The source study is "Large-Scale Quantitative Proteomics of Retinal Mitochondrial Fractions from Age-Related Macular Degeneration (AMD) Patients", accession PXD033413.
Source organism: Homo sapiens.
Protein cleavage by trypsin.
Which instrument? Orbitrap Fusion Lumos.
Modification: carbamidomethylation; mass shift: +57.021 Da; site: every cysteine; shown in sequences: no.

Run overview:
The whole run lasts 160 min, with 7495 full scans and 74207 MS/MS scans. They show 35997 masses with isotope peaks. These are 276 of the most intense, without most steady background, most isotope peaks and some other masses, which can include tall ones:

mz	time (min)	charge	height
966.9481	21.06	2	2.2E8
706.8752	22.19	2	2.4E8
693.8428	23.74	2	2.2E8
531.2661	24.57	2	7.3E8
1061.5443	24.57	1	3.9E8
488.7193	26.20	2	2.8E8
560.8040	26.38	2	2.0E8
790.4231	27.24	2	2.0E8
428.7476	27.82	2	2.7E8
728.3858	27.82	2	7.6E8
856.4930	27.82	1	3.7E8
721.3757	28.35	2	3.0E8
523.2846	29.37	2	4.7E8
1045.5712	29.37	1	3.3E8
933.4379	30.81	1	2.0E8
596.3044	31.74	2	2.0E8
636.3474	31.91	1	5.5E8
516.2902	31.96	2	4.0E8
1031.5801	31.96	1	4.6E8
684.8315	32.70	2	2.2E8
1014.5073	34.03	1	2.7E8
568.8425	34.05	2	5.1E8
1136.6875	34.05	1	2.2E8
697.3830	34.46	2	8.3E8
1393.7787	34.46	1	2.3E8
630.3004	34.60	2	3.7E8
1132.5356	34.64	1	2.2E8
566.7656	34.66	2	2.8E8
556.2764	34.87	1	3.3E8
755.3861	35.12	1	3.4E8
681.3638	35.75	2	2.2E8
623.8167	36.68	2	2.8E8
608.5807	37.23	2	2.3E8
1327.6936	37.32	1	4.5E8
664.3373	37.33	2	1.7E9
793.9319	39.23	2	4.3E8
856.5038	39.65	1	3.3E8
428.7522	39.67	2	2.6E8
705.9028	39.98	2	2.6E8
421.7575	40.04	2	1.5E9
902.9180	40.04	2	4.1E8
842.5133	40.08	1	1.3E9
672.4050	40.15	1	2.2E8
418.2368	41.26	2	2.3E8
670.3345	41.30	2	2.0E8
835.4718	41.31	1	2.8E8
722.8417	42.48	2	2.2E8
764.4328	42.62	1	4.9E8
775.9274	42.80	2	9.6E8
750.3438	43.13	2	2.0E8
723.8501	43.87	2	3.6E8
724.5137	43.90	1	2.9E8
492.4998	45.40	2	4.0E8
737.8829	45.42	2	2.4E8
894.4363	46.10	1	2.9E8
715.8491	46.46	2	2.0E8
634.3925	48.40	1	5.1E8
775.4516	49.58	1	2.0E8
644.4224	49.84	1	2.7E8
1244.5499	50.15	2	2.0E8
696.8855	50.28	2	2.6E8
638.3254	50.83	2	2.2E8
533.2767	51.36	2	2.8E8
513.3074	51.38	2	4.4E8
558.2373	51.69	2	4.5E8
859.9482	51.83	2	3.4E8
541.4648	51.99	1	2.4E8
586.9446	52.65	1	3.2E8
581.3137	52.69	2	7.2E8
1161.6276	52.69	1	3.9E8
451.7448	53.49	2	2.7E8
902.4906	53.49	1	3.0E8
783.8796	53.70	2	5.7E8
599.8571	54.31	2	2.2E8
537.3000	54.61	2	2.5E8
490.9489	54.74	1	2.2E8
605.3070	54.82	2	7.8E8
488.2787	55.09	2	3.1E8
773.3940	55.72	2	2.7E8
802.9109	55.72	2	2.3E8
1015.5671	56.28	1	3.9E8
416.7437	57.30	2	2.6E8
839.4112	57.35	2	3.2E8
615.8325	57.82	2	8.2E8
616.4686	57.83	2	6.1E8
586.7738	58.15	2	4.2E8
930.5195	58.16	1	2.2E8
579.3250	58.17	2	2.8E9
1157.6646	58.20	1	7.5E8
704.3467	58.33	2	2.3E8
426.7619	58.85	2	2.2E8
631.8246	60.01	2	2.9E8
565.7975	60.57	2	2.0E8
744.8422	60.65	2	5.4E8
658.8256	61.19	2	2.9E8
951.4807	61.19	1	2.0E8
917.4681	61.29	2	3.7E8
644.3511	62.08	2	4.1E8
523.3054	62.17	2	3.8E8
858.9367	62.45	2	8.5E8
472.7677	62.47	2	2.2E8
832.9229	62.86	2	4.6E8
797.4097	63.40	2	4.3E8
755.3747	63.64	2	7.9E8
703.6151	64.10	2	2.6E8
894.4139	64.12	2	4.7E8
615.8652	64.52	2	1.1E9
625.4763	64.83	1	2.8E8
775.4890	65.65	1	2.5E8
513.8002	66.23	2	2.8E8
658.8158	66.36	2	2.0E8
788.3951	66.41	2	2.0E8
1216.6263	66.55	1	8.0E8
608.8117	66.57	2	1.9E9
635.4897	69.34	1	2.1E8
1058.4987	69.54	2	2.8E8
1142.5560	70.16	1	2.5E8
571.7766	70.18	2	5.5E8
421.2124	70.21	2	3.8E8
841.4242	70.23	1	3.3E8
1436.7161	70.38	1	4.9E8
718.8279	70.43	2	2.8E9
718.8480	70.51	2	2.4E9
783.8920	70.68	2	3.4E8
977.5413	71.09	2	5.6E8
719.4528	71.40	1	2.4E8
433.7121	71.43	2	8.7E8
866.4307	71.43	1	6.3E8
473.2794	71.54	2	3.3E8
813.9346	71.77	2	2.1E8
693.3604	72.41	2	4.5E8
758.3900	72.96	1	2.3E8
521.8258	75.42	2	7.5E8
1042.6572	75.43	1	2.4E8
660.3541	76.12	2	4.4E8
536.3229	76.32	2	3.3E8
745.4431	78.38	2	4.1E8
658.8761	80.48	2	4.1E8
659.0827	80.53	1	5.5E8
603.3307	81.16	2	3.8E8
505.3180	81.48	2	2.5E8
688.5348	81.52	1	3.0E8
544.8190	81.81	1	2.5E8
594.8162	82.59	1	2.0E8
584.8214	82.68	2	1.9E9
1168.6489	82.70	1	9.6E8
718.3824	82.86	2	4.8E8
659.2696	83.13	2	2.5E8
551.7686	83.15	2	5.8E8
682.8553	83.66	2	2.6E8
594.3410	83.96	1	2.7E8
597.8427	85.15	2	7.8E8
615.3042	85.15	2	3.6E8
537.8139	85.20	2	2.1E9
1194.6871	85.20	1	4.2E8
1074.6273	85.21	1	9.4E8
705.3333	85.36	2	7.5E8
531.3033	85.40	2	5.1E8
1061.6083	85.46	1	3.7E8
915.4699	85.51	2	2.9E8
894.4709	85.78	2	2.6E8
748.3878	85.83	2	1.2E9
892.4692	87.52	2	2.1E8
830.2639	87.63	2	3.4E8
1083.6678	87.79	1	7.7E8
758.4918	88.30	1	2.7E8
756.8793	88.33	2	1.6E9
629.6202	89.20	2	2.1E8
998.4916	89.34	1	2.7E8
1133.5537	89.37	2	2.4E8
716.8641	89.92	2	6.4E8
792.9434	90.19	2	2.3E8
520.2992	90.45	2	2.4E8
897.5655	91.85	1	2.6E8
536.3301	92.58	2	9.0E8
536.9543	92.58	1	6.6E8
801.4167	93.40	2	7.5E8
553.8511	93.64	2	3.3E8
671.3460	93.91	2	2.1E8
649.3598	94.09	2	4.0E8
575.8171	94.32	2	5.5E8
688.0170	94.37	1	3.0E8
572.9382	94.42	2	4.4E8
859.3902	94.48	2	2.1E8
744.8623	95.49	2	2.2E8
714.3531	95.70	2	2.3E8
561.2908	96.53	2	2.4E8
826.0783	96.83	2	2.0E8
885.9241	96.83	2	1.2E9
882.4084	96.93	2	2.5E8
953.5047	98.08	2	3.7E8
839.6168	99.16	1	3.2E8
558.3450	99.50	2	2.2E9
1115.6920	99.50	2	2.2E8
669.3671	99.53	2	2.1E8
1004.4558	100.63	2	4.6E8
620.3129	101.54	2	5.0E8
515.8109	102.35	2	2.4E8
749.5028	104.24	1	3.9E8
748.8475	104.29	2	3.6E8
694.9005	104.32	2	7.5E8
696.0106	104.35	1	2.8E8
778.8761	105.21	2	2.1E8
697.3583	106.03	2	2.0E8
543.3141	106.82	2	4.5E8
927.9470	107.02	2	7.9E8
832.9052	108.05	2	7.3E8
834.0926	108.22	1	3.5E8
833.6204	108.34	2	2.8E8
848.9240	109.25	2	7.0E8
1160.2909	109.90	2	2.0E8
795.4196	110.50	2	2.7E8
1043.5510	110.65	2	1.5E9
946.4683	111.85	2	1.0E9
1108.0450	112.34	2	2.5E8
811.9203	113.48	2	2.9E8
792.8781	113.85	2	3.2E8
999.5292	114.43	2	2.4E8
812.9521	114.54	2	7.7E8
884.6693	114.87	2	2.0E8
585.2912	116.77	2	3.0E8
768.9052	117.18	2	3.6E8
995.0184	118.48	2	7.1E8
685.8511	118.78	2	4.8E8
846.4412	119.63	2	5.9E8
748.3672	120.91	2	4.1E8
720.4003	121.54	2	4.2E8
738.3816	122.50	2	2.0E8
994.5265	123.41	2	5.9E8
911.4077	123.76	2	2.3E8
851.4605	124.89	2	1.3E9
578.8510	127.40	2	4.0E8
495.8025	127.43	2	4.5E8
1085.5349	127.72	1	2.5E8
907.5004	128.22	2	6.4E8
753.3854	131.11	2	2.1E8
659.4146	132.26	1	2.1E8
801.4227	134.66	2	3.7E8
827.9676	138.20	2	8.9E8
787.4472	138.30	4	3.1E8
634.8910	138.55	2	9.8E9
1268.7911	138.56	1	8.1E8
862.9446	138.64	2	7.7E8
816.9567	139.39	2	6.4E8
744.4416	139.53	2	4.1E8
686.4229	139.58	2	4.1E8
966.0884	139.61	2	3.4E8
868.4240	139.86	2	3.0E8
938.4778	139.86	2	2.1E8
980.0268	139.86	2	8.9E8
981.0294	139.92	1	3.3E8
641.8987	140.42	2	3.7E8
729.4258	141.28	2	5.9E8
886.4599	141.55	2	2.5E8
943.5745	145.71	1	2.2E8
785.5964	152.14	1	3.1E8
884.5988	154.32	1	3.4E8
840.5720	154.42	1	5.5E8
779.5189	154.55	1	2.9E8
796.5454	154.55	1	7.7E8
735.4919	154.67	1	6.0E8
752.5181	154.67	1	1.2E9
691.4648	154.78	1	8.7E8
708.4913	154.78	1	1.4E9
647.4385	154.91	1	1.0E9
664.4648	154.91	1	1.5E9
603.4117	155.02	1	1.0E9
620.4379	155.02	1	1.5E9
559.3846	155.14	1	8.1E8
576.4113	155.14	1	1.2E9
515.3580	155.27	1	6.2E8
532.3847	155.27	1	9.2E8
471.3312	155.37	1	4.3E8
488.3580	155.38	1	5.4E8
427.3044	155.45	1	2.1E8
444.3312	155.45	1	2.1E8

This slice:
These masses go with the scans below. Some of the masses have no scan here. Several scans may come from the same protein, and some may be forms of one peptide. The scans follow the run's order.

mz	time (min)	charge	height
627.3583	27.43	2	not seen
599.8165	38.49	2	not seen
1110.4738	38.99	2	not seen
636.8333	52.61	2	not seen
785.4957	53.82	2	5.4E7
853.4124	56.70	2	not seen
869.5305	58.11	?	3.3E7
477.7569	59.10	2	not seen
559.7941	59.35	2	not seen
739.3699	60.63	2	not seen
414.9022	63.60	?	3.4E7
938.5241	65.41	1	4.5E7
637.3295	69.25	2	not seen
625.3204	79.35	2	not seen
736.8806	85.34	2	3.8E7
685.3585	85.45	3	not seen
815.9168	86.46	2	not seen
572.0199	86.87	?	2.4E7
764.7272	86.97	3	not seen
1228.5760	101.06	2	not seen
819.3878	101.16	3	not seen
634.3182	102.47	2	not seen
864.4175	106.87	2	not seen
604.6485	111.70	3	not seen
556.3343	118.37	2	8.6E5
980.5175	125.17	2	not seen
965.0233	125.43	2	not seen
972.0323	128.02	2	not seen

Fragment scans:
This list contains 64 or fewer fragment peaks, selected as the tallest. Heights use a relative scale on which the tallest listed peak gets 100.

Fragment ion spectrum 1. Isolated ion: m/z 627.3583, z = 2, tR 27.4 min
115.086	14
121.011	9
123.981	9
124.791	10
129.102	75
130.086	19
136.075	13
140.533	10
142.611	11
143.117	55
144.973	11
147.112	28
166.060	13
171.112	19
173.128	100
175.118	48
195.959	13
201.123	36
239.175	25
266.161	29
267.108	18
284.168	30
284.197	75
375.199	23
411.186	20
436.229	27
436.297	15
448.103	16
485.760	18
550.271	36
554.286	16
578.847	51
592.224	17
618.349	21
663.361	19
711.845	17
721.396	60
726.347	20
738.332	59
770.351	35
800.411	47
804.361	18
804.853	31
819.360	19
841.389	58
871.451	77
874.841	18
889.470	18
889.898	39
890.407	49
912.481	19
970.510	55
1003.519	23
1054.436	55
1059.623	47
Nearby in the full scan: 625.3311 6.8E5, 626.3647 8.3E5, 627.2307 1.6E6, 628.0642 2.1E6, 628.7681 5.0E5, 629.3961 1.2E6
Explained peaks: 871.451 -> y7, 129.102 -> y1-18, 284.197 -> b3, 970.510 -> y8, 143.117 -> a2, 800.411 -> y6, 550.271 -> y4, 284.168 -> y2, 266.161 -> y2-18, 147.112 -> y1, 436.229 -> y7^2+, 618.349 -> p-18^2+, 171.112 -> b2, 663.361 -> y5, 130.086 -> y1-17, 485.760 -> y8^2+, 436.297 -> b5-18
Best hit: GLLVAHLHEHK (prob. 0.99)

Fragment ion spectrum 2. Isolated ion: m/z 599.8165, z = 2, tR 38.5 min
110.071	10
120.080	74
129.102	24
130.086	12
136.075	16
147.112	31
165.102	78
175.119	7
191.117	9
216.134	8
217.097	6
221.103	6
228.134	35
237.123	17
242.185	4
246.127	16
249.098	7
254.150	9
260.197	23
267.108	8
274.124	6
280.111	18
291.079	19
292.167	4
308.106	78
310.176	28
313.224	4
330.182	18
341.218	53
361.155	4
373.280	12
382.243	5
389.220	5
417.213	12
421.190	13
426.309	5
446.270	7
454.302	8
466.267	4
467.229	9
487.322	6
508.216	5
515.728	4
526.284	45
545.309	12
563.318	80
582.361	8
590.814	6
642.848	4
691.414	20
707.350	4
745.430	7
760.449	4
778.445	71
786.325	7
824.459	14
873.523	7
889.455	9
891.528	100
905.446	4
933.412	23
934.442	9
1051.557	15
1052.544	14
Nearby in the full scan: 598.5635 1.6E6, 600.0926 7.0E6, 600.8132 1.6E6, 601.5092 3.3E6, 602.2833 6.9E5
Explained peaks: 891.528 -> y8, 563.318 -> y5, 308.106 -> b2, 120.080 -> immonium F, 778.445 -> y7, 526.284 -> y9^2+, 147.112 -> y1, 310.176 -> y2, 129.102 -> y1-18, 691.414 -> y6, 280.111 -> a2, 246.127 -> internal-CL-28, 136.075 -> immonium Y, 1051.557 -> y9, 421.190 -> b3, 130.086 -> y1-17, 417.213 -> internal-PGVY, 254.150 -> internal-PGV, 889.455 -> b8, 216.134 -> internal-SK, 446.270 -> y8^2+, 873.523 -> y8-18, 274.124 -> internal-CL, 590.814 -> p-18^2+, 508.216 -> b4, 382.243 -> internal-KPGV, 361.155 -> internal-CLS, 292.167 -> y2-18, 466.267 -> y4
Best hit: FCLSKPGVYK (prob. 0.99)

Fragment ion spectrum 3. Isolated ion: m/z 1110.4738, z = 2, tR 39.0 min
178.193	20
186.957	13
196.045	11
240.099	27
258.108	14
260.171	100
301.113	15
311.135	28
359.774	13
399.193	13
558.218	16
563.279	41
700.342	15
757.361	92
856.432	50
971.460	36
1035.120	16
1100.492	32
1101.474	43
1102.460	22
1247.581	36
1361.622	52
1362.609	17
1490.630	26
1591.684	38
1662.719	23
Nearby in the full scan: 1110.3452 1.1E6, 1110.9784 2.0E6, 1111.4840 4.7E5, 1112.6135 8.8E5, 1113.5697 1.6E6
Explained peaks: 260.171 -> y2, 757.361 -> y7, 1361.622 -> y12, 856.432 -> y8, 1101.474 -> p-18^2+, 563.279 -> y5, 1591.684 -> y14, 1247.581 -> y11, 971.460 -> y9, 1100.492 -> y10, 311.135 -> b3-18, 240.099 -> b2-18, 1490.630 -> y13, 1662.719 -> y15, 1102.460 -> b11-18, 558.218 -> b6, 700.342 -> y6, 301.113 -> internal-AGGD, 258.108 -> b2
Best hit: EQAGGDATENFEDVGHSTDAR(me) (prob. 0.85)

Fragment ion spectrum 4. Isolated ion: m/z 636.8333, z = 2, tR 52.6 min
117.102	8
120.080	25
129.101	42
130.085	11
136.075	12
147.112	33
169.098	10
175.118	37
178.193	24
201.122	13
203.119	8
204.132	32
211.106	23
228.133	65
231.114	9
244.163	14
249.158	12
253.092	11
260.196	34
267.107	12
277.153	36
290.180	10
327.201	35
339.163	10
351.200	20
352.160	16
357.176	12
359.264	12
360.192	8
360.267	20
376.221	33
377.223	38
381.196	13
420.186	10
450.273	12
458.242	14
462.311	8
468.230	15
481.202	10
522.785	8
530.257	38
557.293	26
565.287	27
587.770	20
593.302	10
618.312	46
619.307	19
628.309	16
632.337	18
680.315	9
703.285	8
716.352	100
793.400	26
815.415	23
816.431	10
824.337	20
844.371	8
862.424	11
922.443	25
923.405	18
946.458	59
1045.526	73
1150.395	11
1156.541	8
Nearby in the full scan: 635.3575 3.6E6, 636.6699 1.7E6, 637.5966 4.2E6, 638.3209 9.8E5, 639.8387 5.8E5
Explained peaks: 716.352 -> y6, 1045.526 -> y9, 228.133 -> b2, 946.458 -> y8, 175.118 -> y1, 327.201 -> b3, 211.106 -> b2-17, 815.415 -> y7, 619.307 -> y5, 628.309 -> p-17^2+, 458.242 -> b4
Best hit: VQVMVPE(me)AETR (prob. 0.35); or VQVMVPEAE(me)TR (prob. 0.35)
Same sequence; the site is what is uncertain.

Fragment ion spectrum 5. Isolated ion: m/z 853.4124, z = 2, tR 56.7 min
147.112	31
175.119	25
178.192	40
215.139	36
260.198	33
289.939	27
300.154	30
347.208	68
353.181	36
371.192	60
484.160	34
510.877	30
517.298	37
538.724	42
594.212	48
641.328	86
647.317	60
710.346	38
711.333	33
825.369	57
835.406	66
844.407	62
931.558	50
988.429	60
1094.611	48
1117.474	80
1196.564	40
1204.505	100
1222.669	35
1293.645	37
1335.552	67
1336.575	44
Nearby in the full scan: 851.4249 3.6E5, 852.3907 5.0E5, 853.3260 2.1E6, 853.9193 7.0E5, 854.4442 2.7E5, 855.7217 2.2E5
Explained peaks: 844.407 -> p-18^2+, 371.192 -> internal-IEQ, 931.558 -> y8, 594.212 -> b5-18, 1094.611 -> y9, 538.724 -> b9^2+, 517.298 -> y4, 353.181 -> internal-IEQ-18, 1222.669 -> y10, 484.160 -> b4, 260.198 -> y2, 147.112 -> y1
Best hit: EGCHQYSLTIEQLK (prob. 0.99)

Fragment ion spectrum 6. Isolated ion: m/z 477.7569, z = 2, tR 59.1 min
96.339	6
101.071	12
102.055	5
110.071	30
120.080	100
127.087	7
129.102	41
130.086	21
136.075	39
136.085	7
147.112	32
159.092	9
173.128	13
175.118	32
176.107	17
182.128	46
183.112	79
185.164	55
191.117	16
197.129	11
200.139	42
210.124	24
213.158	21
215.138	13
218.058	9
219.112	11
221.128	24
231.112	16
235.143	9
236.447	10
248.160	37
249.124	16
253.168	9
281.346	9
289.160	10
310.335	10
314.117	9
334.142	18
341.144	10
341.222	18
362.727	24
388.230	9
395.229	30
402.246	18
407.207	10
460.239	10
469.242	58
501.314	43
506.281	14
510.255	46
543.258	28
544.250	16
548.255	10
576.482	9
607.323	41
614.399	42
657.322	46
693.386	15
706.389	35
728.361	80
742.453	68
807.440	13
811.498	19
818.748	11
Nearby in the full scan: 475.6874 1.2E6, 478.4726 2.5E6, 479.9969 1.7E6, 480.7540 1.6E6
Explained peaks: 120.080 -> immonium F, 469.242 -> p-17^2+, 607.323 -> y5, 706.389 -> y6, 175.118 -> y1, 221.128 -> a2, 231.112 -> b2-18, 249.124 -> b2, 506.281 -> y4, 807.440 -> y7, 407.207 -> y3
Best hit: FTVTVTMR (prob. 0.99)
Probably co-isolated: VIQIVINR [z=2] - 213.158 -> b2, 289.160 -> y2, 341.222 -> b3, 402.246 -> y3, 501.314 -> y4, 614.399 -> y5, 742.453 -> y6

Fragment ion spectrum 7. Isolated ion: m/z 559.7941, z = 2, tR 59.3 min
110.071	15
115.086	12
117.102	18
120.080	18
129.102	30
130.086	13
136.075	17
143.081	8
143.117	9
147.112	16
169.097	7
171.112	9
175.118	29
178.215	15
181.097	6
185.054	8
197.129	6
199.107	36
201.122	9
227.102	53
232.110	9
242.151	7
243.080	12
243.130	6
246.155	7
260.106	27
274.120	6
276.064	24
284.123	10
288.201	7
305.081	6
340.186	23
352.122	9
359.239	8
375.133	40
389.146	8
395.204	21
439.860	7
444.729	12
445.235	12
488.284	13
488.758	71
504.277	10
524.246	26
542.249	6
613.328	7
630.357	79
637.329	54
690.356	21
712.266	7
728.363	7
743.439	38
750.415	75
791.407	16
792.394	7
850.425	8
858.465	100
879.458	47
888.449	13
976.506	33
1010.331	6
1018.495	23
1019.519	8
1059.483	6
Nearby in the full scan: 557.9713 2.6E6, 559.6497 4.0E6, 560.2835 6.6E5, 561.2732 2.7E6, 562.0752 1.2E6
Explained peaks: 750.415 -> y6, 488.758 -> y8^2+, 637.329 -> y5, 879.458 -> y7, 976.506 -> y8, 175.118 -> y1, 524.246 -> y4, 340.186 -> internal-PEL, 395.204 -> y3, 136.075 -> immonium Y, 115.086 -> a2, 143.081 -> b2
Best hit: AAPELLEYGR (prob. 0.99)
Probably co-isolated: VCDIAAELAR [z=2] - 246.155 -> y2, 260.106 -> b2, 359.239 -> y3, 375.133 -> b3, 488.284 -> y4, 630.357 -> y6, 743.439 -> y7, 858.465 -> y8, 1018.495 -> y9

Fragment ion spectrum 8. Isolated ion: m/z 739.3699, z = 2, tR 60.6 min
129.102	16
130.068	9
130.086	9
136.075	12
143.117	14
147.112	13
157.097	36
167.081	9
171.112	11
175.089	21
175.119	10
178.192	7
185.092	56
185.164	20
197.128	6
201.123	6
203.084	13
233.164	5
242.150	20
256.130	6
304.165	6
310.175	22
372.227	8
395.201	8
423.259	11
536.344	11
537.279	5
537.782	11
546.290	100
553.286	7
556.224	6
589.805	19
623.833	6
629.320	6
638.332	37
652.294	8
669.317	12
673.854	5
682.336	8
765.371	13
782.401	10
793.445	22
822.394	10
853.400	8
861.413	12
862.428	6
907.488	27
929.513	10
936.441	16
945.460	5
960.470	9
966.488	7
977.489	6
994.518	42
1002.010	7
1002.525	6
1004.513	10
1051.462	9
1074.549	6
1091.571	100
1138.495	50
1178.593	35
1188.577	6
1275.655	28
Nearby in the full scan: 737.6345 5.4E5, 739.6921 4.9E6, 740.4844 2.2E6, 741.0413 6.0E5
Explained peaks: 546.290 -> y10^2+, 1091.571 -> y10, 185.092 -> internal-PS, 994.518 -> y9, 638.332 -> y12^2+, 157.097 -> internal-PS-28, 1178.593 -> y11, 1275.655 -> y12, 907.488 -> y8, 793.445 -> y7, 310.175 -> y2, 175.089 -> a2, 589.805 -> y11^2+, 129.102 -> y1-18, 203.084 -> b2, 147.112 -> y1, 136.075 -> immonium Y, 423.259 -> y3, 536.344 -> y4, 167.081 -> internal-PS-18, 130.086 -> y1-17, 1074.549 -> y10-17, 977.489 -> y9-17, 629.320 -> y12-18^2+, 256.130 -> internal-APS, 673.854 -> y13^2+, 537.279 -> y10-18^2+
Best hit: MAPSPSNGAELLYK (prob. 0.99)

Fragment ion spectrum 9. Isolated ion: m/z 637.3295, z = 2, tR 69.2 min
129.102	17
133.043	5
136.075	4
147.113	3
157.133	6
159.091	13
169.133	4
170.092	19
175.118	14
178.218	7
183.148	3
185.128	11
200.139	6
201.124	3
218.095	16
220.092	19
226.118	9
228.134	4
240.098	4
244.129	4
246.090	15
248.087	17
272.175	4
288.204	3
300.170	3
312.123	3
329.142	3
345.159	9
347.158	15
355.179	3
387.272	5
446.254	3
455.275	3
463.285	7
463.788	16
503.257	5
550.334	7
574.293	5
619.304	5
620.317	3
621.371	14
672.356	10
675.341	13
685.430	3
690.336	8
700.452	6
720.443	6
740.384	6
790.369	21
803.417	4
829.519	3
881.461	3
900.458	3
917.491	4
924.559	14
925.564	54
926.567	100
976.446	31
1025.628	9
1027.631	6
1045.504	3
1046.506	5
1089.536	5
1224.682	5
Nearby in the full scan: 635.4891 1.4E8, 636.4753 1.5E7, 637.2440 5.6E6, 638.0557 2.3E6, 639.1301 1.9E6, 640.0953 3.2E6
Explained peaks: 976.446 -> y8, 790.369 -> y7, 175.118 -> y1, 159.091 -> immonium W, 675.341 -> y6, 185.128 -> b2, 157.133 -> a2, 1089.536 -> y9, 574.293 -> y5, 503.257 -> y4, 300.170 -> y2-18
Best hit: LAIWDTAGQE(me)R (prob. 0.85)

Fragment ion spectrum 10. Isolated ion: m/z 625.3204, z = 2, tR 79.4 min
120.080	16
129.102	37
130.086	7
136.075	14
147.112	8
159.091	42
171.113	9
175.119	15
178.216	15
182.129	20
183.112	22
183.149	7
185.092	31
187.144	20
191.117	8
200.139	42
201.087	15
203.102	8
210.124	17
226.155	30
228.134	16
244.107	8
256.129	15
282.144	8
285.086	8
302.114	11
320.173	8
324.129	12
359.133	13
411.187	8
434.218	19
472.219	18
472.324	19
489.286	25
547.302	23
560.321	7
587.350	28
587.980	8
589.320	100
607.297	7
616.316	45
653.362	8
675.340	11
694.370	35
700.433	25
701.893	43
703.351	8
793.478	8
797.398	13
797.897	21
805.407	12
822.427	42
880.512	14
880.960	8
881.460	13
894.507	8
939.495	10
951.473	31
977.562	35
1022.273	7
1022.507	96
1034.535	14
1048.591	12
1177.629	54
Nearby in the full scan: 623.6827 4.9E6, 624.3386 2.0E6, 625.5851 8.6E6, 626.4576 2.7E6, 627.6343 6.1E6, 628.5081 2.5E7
Explained peaks: 1022.507 -> y8, 616.316 -> p-18^2+, 200.139 -> a2, 822.427 -> y6, 694.370 -> y5, 951.473 -> y7, 547.302 -> y4, 434.218 -> y3, 210.124 -> b2-18, 120.080 -> immonium F, 228.134 -> b2, 805.407 -> y6-17, 411.187 -> b4-17, 320.173 -> y2, 282.144 -> b3-17
Best hit: QVAEQFLNMR(me) (prob. 0.30)

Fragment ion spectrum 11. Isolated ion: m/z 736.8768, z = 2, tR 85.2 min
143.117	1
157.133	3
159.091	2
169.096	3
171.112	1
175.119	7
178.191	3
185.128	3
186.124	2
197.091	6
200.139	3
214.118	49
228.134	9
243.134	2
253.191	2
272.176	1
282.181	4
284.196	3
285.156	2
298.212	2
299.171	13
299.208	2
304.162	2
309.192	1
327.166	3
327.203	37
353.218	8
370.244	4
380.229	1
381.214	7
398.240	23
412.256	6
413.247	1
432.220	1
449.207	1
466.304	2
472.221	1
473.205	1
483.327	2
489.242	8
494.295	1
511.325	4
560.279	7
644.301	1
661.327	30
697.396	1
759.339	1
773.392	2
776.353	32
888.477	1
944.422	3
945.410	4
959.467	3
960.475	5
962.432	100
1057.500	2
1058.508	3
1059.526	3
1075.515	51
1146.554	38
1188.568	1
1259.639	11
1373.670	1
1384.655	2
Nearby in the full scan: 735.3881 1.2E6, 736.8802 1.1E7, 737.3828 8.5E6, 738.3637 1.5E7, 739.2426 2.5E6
Explained peaks: 962.432 -> y8, 1075.515 -> y9, 214.118 -> b2, 1146.554 -> y10, 327.203 -> b3, 776.353 -> y7, 661.327 -> y6, 398.240 -> b4, 299.171 -> internal-NLA, 1259.639 -> y11, 228.134 -> internal-NL, 489.242 -> y4, 560.279 -> y5, 175.119 -> y1, 381.214 -> b4-17, 197.091 -> b2-17, 412.256 -> internal-NLAI, 511.325 -> b5, 370.244 -> a4, 945.410 -> y8-17, 185.128 -> internal-LA, 200.139 -> internal-NL-28, 944.422 -> y8-18, 157.133 -> internal-LA-28, 159.091 -> immonium W, 186.124 -> a2, 483.327 -> a5, 298.212 -> internal-LAI, 299.208 -> a3, 1057.500 -> y9-18, 304.162 -> y2, 432.220 -> y3, 309.192 -> b3-18, 644.301 -> y6-17, 494.295 -> b5-17, 380.229 -> b4-18, 473.205 -> y8-17^2+, 1373.670 -> y12
Best hit: VNLAIWDTAGQER (prob. 0.99)

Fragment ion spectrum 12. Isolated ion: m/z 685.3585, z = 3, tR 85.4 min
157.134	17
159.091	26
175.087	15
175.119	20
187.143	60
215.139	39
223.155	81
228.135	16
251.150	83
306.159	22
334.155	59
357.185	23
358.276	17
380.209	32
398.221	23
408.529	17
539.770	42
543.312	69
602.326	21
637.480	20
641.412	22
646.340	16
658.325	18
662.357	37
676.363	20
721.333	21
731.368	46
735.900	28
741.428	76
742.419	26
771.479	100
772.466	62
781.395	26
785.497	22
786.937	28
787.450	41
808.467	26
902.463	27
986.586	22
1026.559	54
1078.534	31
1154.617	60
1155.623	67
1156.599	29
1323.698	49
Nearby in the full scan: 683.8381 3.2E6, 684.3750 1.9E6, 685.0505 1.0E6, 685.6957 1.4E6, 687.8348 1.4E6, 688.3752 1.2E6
Explained peaks: 251.150 -> b2, 223.155 -> a2, 543.312 -> y5, 1155.623 -> y10, 334.155 -> internal-FW, 1026.559 -> y9, 1323.698 -> y12, 731.368 -> b5, 662.357 -> y12^2+, 380.209 -> b3-18, 735.900 -> y13^2+, 902.463 -> y15^2+, 159.091 -> immonium W, 808.467 -> y7, 357.185 -> b5-18^2+, 398.221 -> b3, 306.159 -> internal-FW-28
Best hit: HLFWFPAEAFHKPGLEK (prob. 0.99)

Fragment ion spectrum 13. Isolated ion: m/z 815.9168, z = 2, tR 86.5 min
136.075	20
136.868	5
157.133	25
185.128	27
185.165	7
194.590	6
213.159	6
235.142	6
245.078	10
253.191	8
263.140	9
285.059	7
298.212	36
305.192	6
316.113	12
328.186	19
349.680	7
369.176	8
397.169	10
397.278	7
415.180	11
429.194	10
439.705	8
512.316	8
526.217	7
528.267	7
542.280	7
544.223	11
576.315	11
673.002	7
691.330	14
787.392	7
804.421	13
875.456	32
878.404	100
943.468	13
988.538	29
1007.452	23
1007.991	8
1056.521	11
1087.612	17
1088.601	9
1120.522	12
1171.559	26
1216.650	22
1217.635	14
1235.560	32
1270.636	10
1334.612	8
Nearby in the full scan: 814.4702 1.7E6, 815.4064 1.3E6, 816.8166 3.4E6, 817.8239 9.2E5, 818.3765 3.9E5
Explained peaks: 298.212 -> internal-LAI, 875.456 -> y8, 988.538 -> y9, 1216.650 -> y11, 328.186 -> internal-VEV, 1087.612 -> y10, 691.330 -> y6, 804.421 -> y7, 316.113 -> b3, 576.315 -> y5, 544.223 -> b5, 415.180 -> b4, 397.169 -> b4-18, 245.078 -> b2, 397.278 -> internal-VLAI, 787.392 -> y7-17, 526.217 -> b5-18
Best hit: EDAVEVLAIDNTSVR (prob. 0.99)

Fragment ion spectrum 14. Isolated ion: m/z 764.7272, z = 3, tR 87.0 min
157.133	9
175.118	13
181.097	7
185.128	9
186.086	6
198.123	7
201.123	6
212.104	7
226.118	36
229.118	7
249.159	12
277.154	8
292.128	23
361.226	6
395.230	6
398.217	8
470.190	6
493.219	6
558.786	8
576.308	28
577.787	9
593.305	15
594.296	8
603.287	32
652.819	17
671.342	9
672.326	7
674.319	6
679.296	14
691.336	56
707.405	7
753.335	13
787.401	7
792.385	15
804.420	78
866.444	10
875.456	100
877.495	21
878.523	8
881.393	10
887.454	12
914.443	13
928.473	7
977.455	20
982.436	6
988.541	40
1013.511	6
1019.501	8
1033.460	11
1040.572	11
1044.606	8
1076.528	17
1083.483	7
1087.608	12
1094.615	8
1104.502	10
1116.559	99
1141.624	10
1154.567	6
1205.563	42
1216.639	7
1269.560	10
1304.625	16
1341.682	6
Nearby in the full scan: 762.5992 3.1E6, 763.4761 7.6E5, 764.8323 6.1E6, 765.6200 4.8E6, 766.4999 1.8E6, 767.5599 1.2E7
Compared with scan 13, the neutral mass is about 661.34 Da heavier. Recurring here: that scan's y5, y6, y7, y8, y9, y10 and y11. Shifted by that mass: that scan's b3 to 977.455 (b8 here), b4 to 1076.528 (b9 here), b5 to 1205.563 (b10 here).
Explained peaks: 875.456 -> y8, 804.420 -> y7, 691.336 -> y6, 1205.563 -> b10, 988.541 -> y9, 603.287 -> b10^2+, 576.308 -> y5, 292.128 -> b2, 977.455 -> b8, 1076.528 -> b9, 652.819 -> b11^2+, 1304.625 -> b11, 175.118 -> y1, 1087.608 -> y10, 185.128 -> internal-LA, 157.133 -> internal-LA-28, 229.118 -> internal-VE, 1216.639 -> y11, 201.123 -> internal-VE-28
Best hit: YQLEKEDAVEVLAIDNTSVR (prob. 0.99)

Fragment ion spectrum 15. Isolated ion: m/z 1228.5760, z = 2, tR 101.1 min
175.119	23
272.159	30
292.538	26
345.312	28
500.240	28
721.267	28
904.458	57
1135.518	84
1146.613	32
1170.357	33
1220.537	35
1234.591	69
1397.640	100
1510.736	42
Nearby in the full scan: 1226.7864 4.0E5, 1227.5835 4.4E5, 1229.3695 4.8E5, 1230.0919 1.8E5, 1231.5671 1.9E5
Explained peaks: 1397.640 -> y12, 1135.518 -> y10, 1234.591 -> y11, 904.458 -> y8, 1510.736 -> y13, 272.159 -> b3, 500.240 -> y4, 175.119 -> y1
Best hit: TGLEMGDELLYVCAPGHIMGHR (prob. 0.90)

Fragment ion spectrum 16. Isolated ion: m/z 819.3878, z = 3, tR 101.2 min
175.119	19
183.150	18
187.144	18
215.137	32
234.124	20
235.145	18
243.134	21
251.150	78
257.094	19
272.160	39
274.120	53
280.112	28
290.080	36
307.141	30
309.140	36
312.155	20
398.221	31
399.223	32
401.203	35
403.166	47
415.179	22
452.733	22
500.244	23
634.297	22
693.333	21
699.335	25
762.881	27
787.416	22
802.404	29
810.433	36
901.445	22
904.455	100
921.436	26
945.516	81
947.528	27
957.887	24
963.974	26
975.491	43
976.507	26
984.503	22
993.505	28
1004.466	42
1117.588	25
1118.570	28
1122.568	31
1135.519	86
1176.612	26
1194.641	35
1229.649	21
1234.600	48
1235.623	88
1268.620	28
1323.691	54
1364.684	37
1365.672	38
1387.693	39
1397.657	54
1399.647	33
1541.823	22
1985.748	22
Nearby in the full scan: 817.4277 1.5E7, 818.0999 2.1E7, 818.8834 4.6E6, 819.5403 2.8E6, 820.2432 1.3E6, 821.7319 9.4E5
The same neutral mass as scan 15, in a different charge state and at about the same time. Recurring here: scan 15's b3, y1, y4, y8, y10, y11 and y12.
Explained peaks: 904.455 -> y8, 1135.519 -> y10, 1397.657 -> y12, 1234.600 -> y11, 975.491 -> y9, 272.160 -> b3, 401.203 -> b4, 699.335 -> y12^2+, 500.244 -> y4, 415.179 -> internal-GDEL, 452.733 -> y8^2+, 175.119 -> y1
Best hit: TGLEMGDELLYVCAPGHIMGHR (prob. 0.90)

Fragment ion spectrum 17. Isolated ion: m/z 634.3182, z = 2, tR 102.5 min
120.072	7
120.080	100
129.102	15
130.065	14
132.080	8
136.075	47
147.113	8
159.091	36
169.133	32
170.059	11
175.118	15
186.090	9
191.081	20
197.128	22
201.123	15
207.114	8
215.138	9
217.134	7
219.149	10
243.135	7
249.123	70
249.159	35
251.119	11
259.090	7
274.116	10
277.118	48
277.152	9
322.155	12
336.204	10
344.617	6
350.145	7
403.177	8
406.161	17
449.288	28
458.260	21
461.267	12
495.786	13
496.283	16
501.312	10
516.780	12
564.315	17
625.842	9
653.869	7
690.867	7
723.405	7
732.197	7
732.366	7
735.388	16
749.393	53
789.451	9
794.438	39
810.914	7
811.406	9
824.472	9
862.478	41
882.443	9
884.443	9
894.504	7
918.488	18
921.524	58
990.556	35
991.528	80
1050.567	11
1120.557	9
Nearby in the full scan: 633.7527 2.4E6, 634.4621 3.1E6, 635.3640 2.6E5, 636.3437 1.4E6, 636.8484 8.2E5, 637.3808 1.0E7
Explained peaks: 120.080 -> immonium F, 991.528 -> y8, 249.123 -> a2, 749.393 -> y6, 277.118 -> b2, 862.478 -> y7, 449.288 -> y3, 564.315 -> y4, 406.161 -> b3, 336.204 -> y2, 1120.557 -> y9, 732.366 -> y6-17
Best hit: FEELNADLFR(me) (prob. 0.40)

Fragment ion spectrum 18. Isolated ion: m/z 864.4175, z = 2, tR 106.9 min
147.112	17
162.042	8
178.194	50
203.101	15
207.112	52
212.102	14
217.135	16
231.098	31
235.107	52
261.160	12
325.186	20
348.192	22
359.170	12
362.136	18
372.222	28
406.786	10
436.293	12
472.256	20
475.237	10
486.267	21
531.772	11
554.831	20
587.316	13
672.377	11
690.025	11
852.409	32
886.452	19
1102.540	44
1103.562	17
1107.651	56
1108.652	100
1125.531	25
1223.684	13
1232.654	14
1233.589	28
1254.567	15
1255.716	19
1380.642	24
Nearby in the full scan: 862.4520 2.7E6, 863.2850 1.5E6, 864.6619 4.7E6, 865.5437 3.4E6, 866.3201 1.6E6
Explained peaks: 235.107 -> b2, 207.112 -> a2, 1102.540 -> y10, 372.222 -> y3, 1233.589 -> y11, 1380.642 -> y12, 348.192 -> b3, 486.267 -> y4, 886.452 -> y8, 147.112 -> y1, 587.316 -> y5
Best hit: SFIFMSEDALTNPQK (prob. 0.99)

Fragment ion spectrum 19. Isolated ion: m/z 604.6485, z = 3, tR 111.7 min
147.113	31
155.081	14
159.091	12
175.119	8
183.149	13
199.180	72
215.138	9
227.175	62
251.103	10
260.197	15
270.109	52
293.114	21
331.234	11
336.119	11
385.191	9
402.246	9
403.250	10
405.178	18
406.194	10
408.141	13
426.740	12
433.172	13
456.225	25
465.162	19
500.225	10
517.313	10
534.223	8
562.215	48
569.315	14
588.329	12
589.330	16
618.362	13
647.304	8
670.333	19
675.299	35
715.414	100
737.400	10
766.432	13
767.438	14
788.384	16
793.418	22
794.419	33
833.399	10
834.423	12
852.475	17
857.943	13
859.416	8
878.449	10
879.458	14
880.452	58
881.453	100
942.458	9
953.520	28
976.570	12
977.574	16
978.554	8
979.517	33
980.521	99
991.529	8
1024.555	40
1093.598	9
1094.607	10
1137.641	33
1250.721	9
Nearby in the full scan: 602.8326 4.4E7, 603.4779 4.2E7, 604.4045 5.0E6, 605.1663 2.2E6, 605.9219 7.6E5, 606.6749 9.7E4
Explained peaks: 715.414 -> y6, 270.109 -> b3, 562.215 -> b5, 1024.555 -> y9, 675.299 -> b6, 1137.641 -> y10, 147.113 -> y1, 953.520 -> y8, 456.225 -> internal-PTWA, 465.162 -> internal-GDYE, 405.178 -> a4, 852.475 -> y7, 788.384 -> b7, 260.197 -> y2, 155.081 -> b2, 408.141 -> internal-DYE, 433.172 -> b4, 618.362 -> y5, 857.943 -> y15^2+, 426.740 -> y7^2+, 159.091 -> immonium W, 331.234 -> y3, 336.119 -> internal-GDY, 406.194 -> internal-YEI, 517.313 -> y4, 942.458 -> b9-18, 1250.721 -> y11, 647.304 -> a6, 859.416 -> b8, 534.223 -> a5
Best hit: PGDYEILATHPTWALK (prob. 0.99)

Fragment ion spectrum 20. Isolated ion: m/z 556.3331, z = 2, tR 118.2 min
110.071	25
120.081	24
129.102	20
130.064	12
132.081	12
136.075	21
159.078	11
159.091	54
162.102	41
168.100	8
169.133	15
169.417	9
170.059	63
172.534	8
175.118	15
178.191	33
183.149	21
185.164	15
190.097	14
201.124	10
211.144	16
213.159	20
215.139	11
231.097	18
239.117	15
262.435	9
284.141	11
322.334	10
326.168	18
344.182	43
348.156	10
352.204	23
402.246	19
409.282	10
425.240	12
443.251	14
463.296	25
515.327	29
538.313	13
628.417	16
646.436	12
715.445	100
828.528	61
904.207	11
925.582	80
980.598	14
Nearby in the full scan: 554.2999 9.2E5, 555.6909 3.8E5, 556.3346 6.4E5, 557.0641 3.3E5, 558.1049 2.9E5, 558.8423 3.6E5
Explained peaks: 715.445 -> y6, 925.582 -> y8, 828.528 -> y7, 159.091 -> immonium W, 515.327 -> y4, 463.296 -> y8^2+, 402.246 -> y3, 628.417 -> y5, 175.118 -> y1, 284.141 -> b2
Best hit: WPLSLIINR (prob. 0.99)

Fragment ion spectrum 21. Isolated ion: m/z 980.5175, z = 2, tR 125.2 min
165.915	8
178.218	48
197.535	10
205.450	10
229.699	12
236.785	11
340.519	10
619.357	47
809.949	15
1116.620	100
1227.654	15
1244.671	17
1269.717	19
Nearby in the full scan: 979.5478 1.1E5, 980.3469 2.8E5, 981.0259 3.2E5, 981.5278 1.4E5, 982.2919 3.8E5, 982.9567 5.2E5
Explained peaks: 1116.620 -> y10, 619.357 -> y5, 1244.671 -> y11, 1227.654 -> y11-17
Best hit: SSVLSNQQPGLMVPFSLR (prob. 0.60)

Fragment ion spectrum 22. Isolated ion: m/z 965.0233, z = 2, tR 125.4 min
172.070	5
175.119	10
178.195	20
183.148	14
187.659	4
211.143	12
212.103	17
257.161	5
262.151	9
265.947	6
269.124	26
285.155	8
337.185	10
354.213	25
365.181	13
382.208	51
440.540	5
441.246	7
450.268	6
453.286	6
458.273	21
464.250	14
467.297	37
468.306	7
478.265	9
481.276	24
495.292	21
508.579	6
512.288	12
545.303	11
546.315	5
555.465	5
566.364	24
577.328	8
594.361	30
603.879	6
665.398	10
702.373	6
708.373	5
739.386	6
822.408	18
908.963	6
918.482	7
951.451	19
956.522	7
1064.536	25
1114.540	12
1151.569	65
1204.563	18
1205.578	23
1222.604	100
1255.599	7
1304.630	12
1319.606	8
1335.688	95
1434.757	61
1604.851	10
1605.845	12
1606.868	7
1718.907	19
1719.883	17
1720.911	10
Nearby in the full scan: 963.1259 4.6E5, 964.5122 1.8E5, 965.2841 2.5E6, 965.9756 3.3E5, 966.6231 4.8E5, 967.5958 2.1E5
Explained peaks: 1222.604 -> y11, 1335.688 -> y12, 1151.569 -> y10, 1434.757 -> y13, 382.208 -> b4, 467.297 -> a5, 594.361 -> b6, 269.124 -> internal-PNG, 354.213 -> a4, 1064.536 -> y9, 566.364 -> a6, 481.276 -> internal-PNGLV, 1205.578 -> y11-17, 458.273 -> y4, 495.292 -> b5, 1718.907 -> y16, 951.451 -> y8, 822.408 -> y7, 212.103 -> internal-PN, 183.148 -> a2, 365.181 -> b4-17, 1605.845 -> y15 iso1, 211.143 -> b2, 545.303 -> y5, 175.119 -> y1, 1604.851 -> y15, 478.265 -> b5-17, 262.151 -> y2, 577.328 -> b6-17, 285.155 -> internal-NGL, 441.246 -> y4-17, 708.373 -> y6, 172.070 -> internal-NG
Best hit: LPNGLVIASLENYSPVSR (prob. 0.99)

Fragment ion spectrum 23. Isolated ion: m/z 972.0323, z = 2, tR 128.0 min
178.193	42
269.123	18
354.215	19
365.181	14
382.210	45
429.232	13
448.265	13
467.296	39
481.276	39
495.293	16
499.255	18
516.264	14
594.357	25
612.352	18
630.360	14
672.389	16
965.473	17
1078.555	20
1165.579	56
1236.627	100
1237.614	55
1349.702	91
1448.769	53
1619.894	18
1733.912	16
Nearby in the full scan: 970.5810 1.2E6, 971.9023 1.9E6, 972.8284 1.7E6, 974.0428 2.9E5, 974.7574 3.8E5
Explained peaks: 1236.627 -> y11, 1349.702 -> y12, 1165.579 -> y10, 1448.769 -> y13, 382.210 -> b4, 481.276 -> internal-PNGLV, 467.296 -> a5, 594.357 -> b6, 1078.555 -> y9, 354.215 -> a4, 269.123 -> internal-PNG, 965.473 -> y8, 495.293 -> b5, 365.181 -> b4-17
Best hit: LPNGLVIASLE(me)NYSPVSR (prob. 0.30); or LPNGLVIASLENYSPVSR(me) (prob. 0.10)
Same sequence; the site is what is uncertain.

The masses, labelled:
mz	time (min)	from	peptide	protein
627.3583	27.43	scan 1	GLLVAHLHEHK	PIK3R4
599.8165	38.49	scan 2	FCLSKPGVYK	NOMO2 (or a close relative)
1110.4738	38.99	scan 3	EQAGGDATENFEDVGHSTDAR(me)	CYB5A
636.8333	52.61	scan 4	VQVMVPE(me)AETR (only a guess)	NOMO2 (or a close relative), if the peptide is right
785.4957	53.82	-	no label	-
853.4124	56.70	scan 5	EGCHQYSLTIEQLK	ZDHHC6
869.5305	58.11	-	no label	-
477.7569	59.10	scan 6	FTVTVTMR	MRPL28
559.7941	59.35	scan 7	AAPELLEYGR	CLCN2
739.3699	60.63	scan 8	MAPSPSNGAELLYK	REEP5
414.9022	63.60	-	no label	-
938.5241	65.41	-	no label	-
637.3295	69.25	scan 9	LAIWDTAGQE(me)R	RAB21 (or a close relative)
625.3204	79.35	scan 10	QVAEQFLNMR(me) (only a guess)	UQCRC2, if the peptide is right
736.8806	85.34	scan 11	VNLAIWDTAGQER	RAB21
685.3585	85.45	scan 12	HLFWFPAEAFHKPGLEK	SUSD5
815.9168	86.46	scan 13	EDAVEVLAIDNTSVR	MMUT
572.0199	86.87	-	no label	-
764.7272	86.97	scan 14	YQLEKEDAVEVLAIDNTSVR	MMUT
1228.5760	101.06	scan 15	TGLEMGDELLYVCAPGHIMGHR	SUSD5
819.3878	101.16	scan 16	TGLEMGDELLYVCAPGHIMGHR	SUSD5
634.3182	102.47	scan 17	FEELNADLFR(me) (only a guess)	HSPA8 (or a close relative), if the peptide is right
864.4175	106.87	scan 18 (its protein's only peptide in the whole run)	SFIFMSEDALTNPQK	ARB2A (rests on one peptide)
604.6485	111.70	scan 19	PGDYEILATHPTWALK	NOMO2 (or a close relative)
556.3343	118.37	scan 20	WPLSLIINR	TUBGCP2
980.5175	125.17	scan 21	SSVLSNQQPGLMVPFSLR (uncertain)	SEC24A, if the peptide is right
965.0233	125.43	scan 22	LPNGLVIASLENYSPVSR	UQCRC2
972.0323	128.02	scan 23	LPNGLVIASLE(me)NYSPVSR (only a guess)	UQCRC2, if the peptide is right

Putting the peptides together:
- Scans 2 and 19: 2 peptides of BOS complex subunit NOMO2 (NOMO2, Q5JPE7). These scans cover residues 178-193 and 626-635 of its 1267 residues. Each could also come from a close relative. Scan 4 may belong here too.
- Scans 9 and 11: 2 peptides of Ras-related protein Rab-21 (RAB21, Q9UL25). These scans cover residues 68-80 of its 225 residues. 1 of the peptides could also come from a close relative.
- Scans 12, 15 and 16: 2 peptides of Sushi domain-containing protein 5 (SUSD5, O60279). These scans cover residues 155-176 and 292-308 of its 629 residues.
- Scans 13 and 14: 2 peptides of Methylmalonyl-CoA mutase, mitochondrial (MMUT, P22033). These scans cover residues 492-511 of its 750 residues.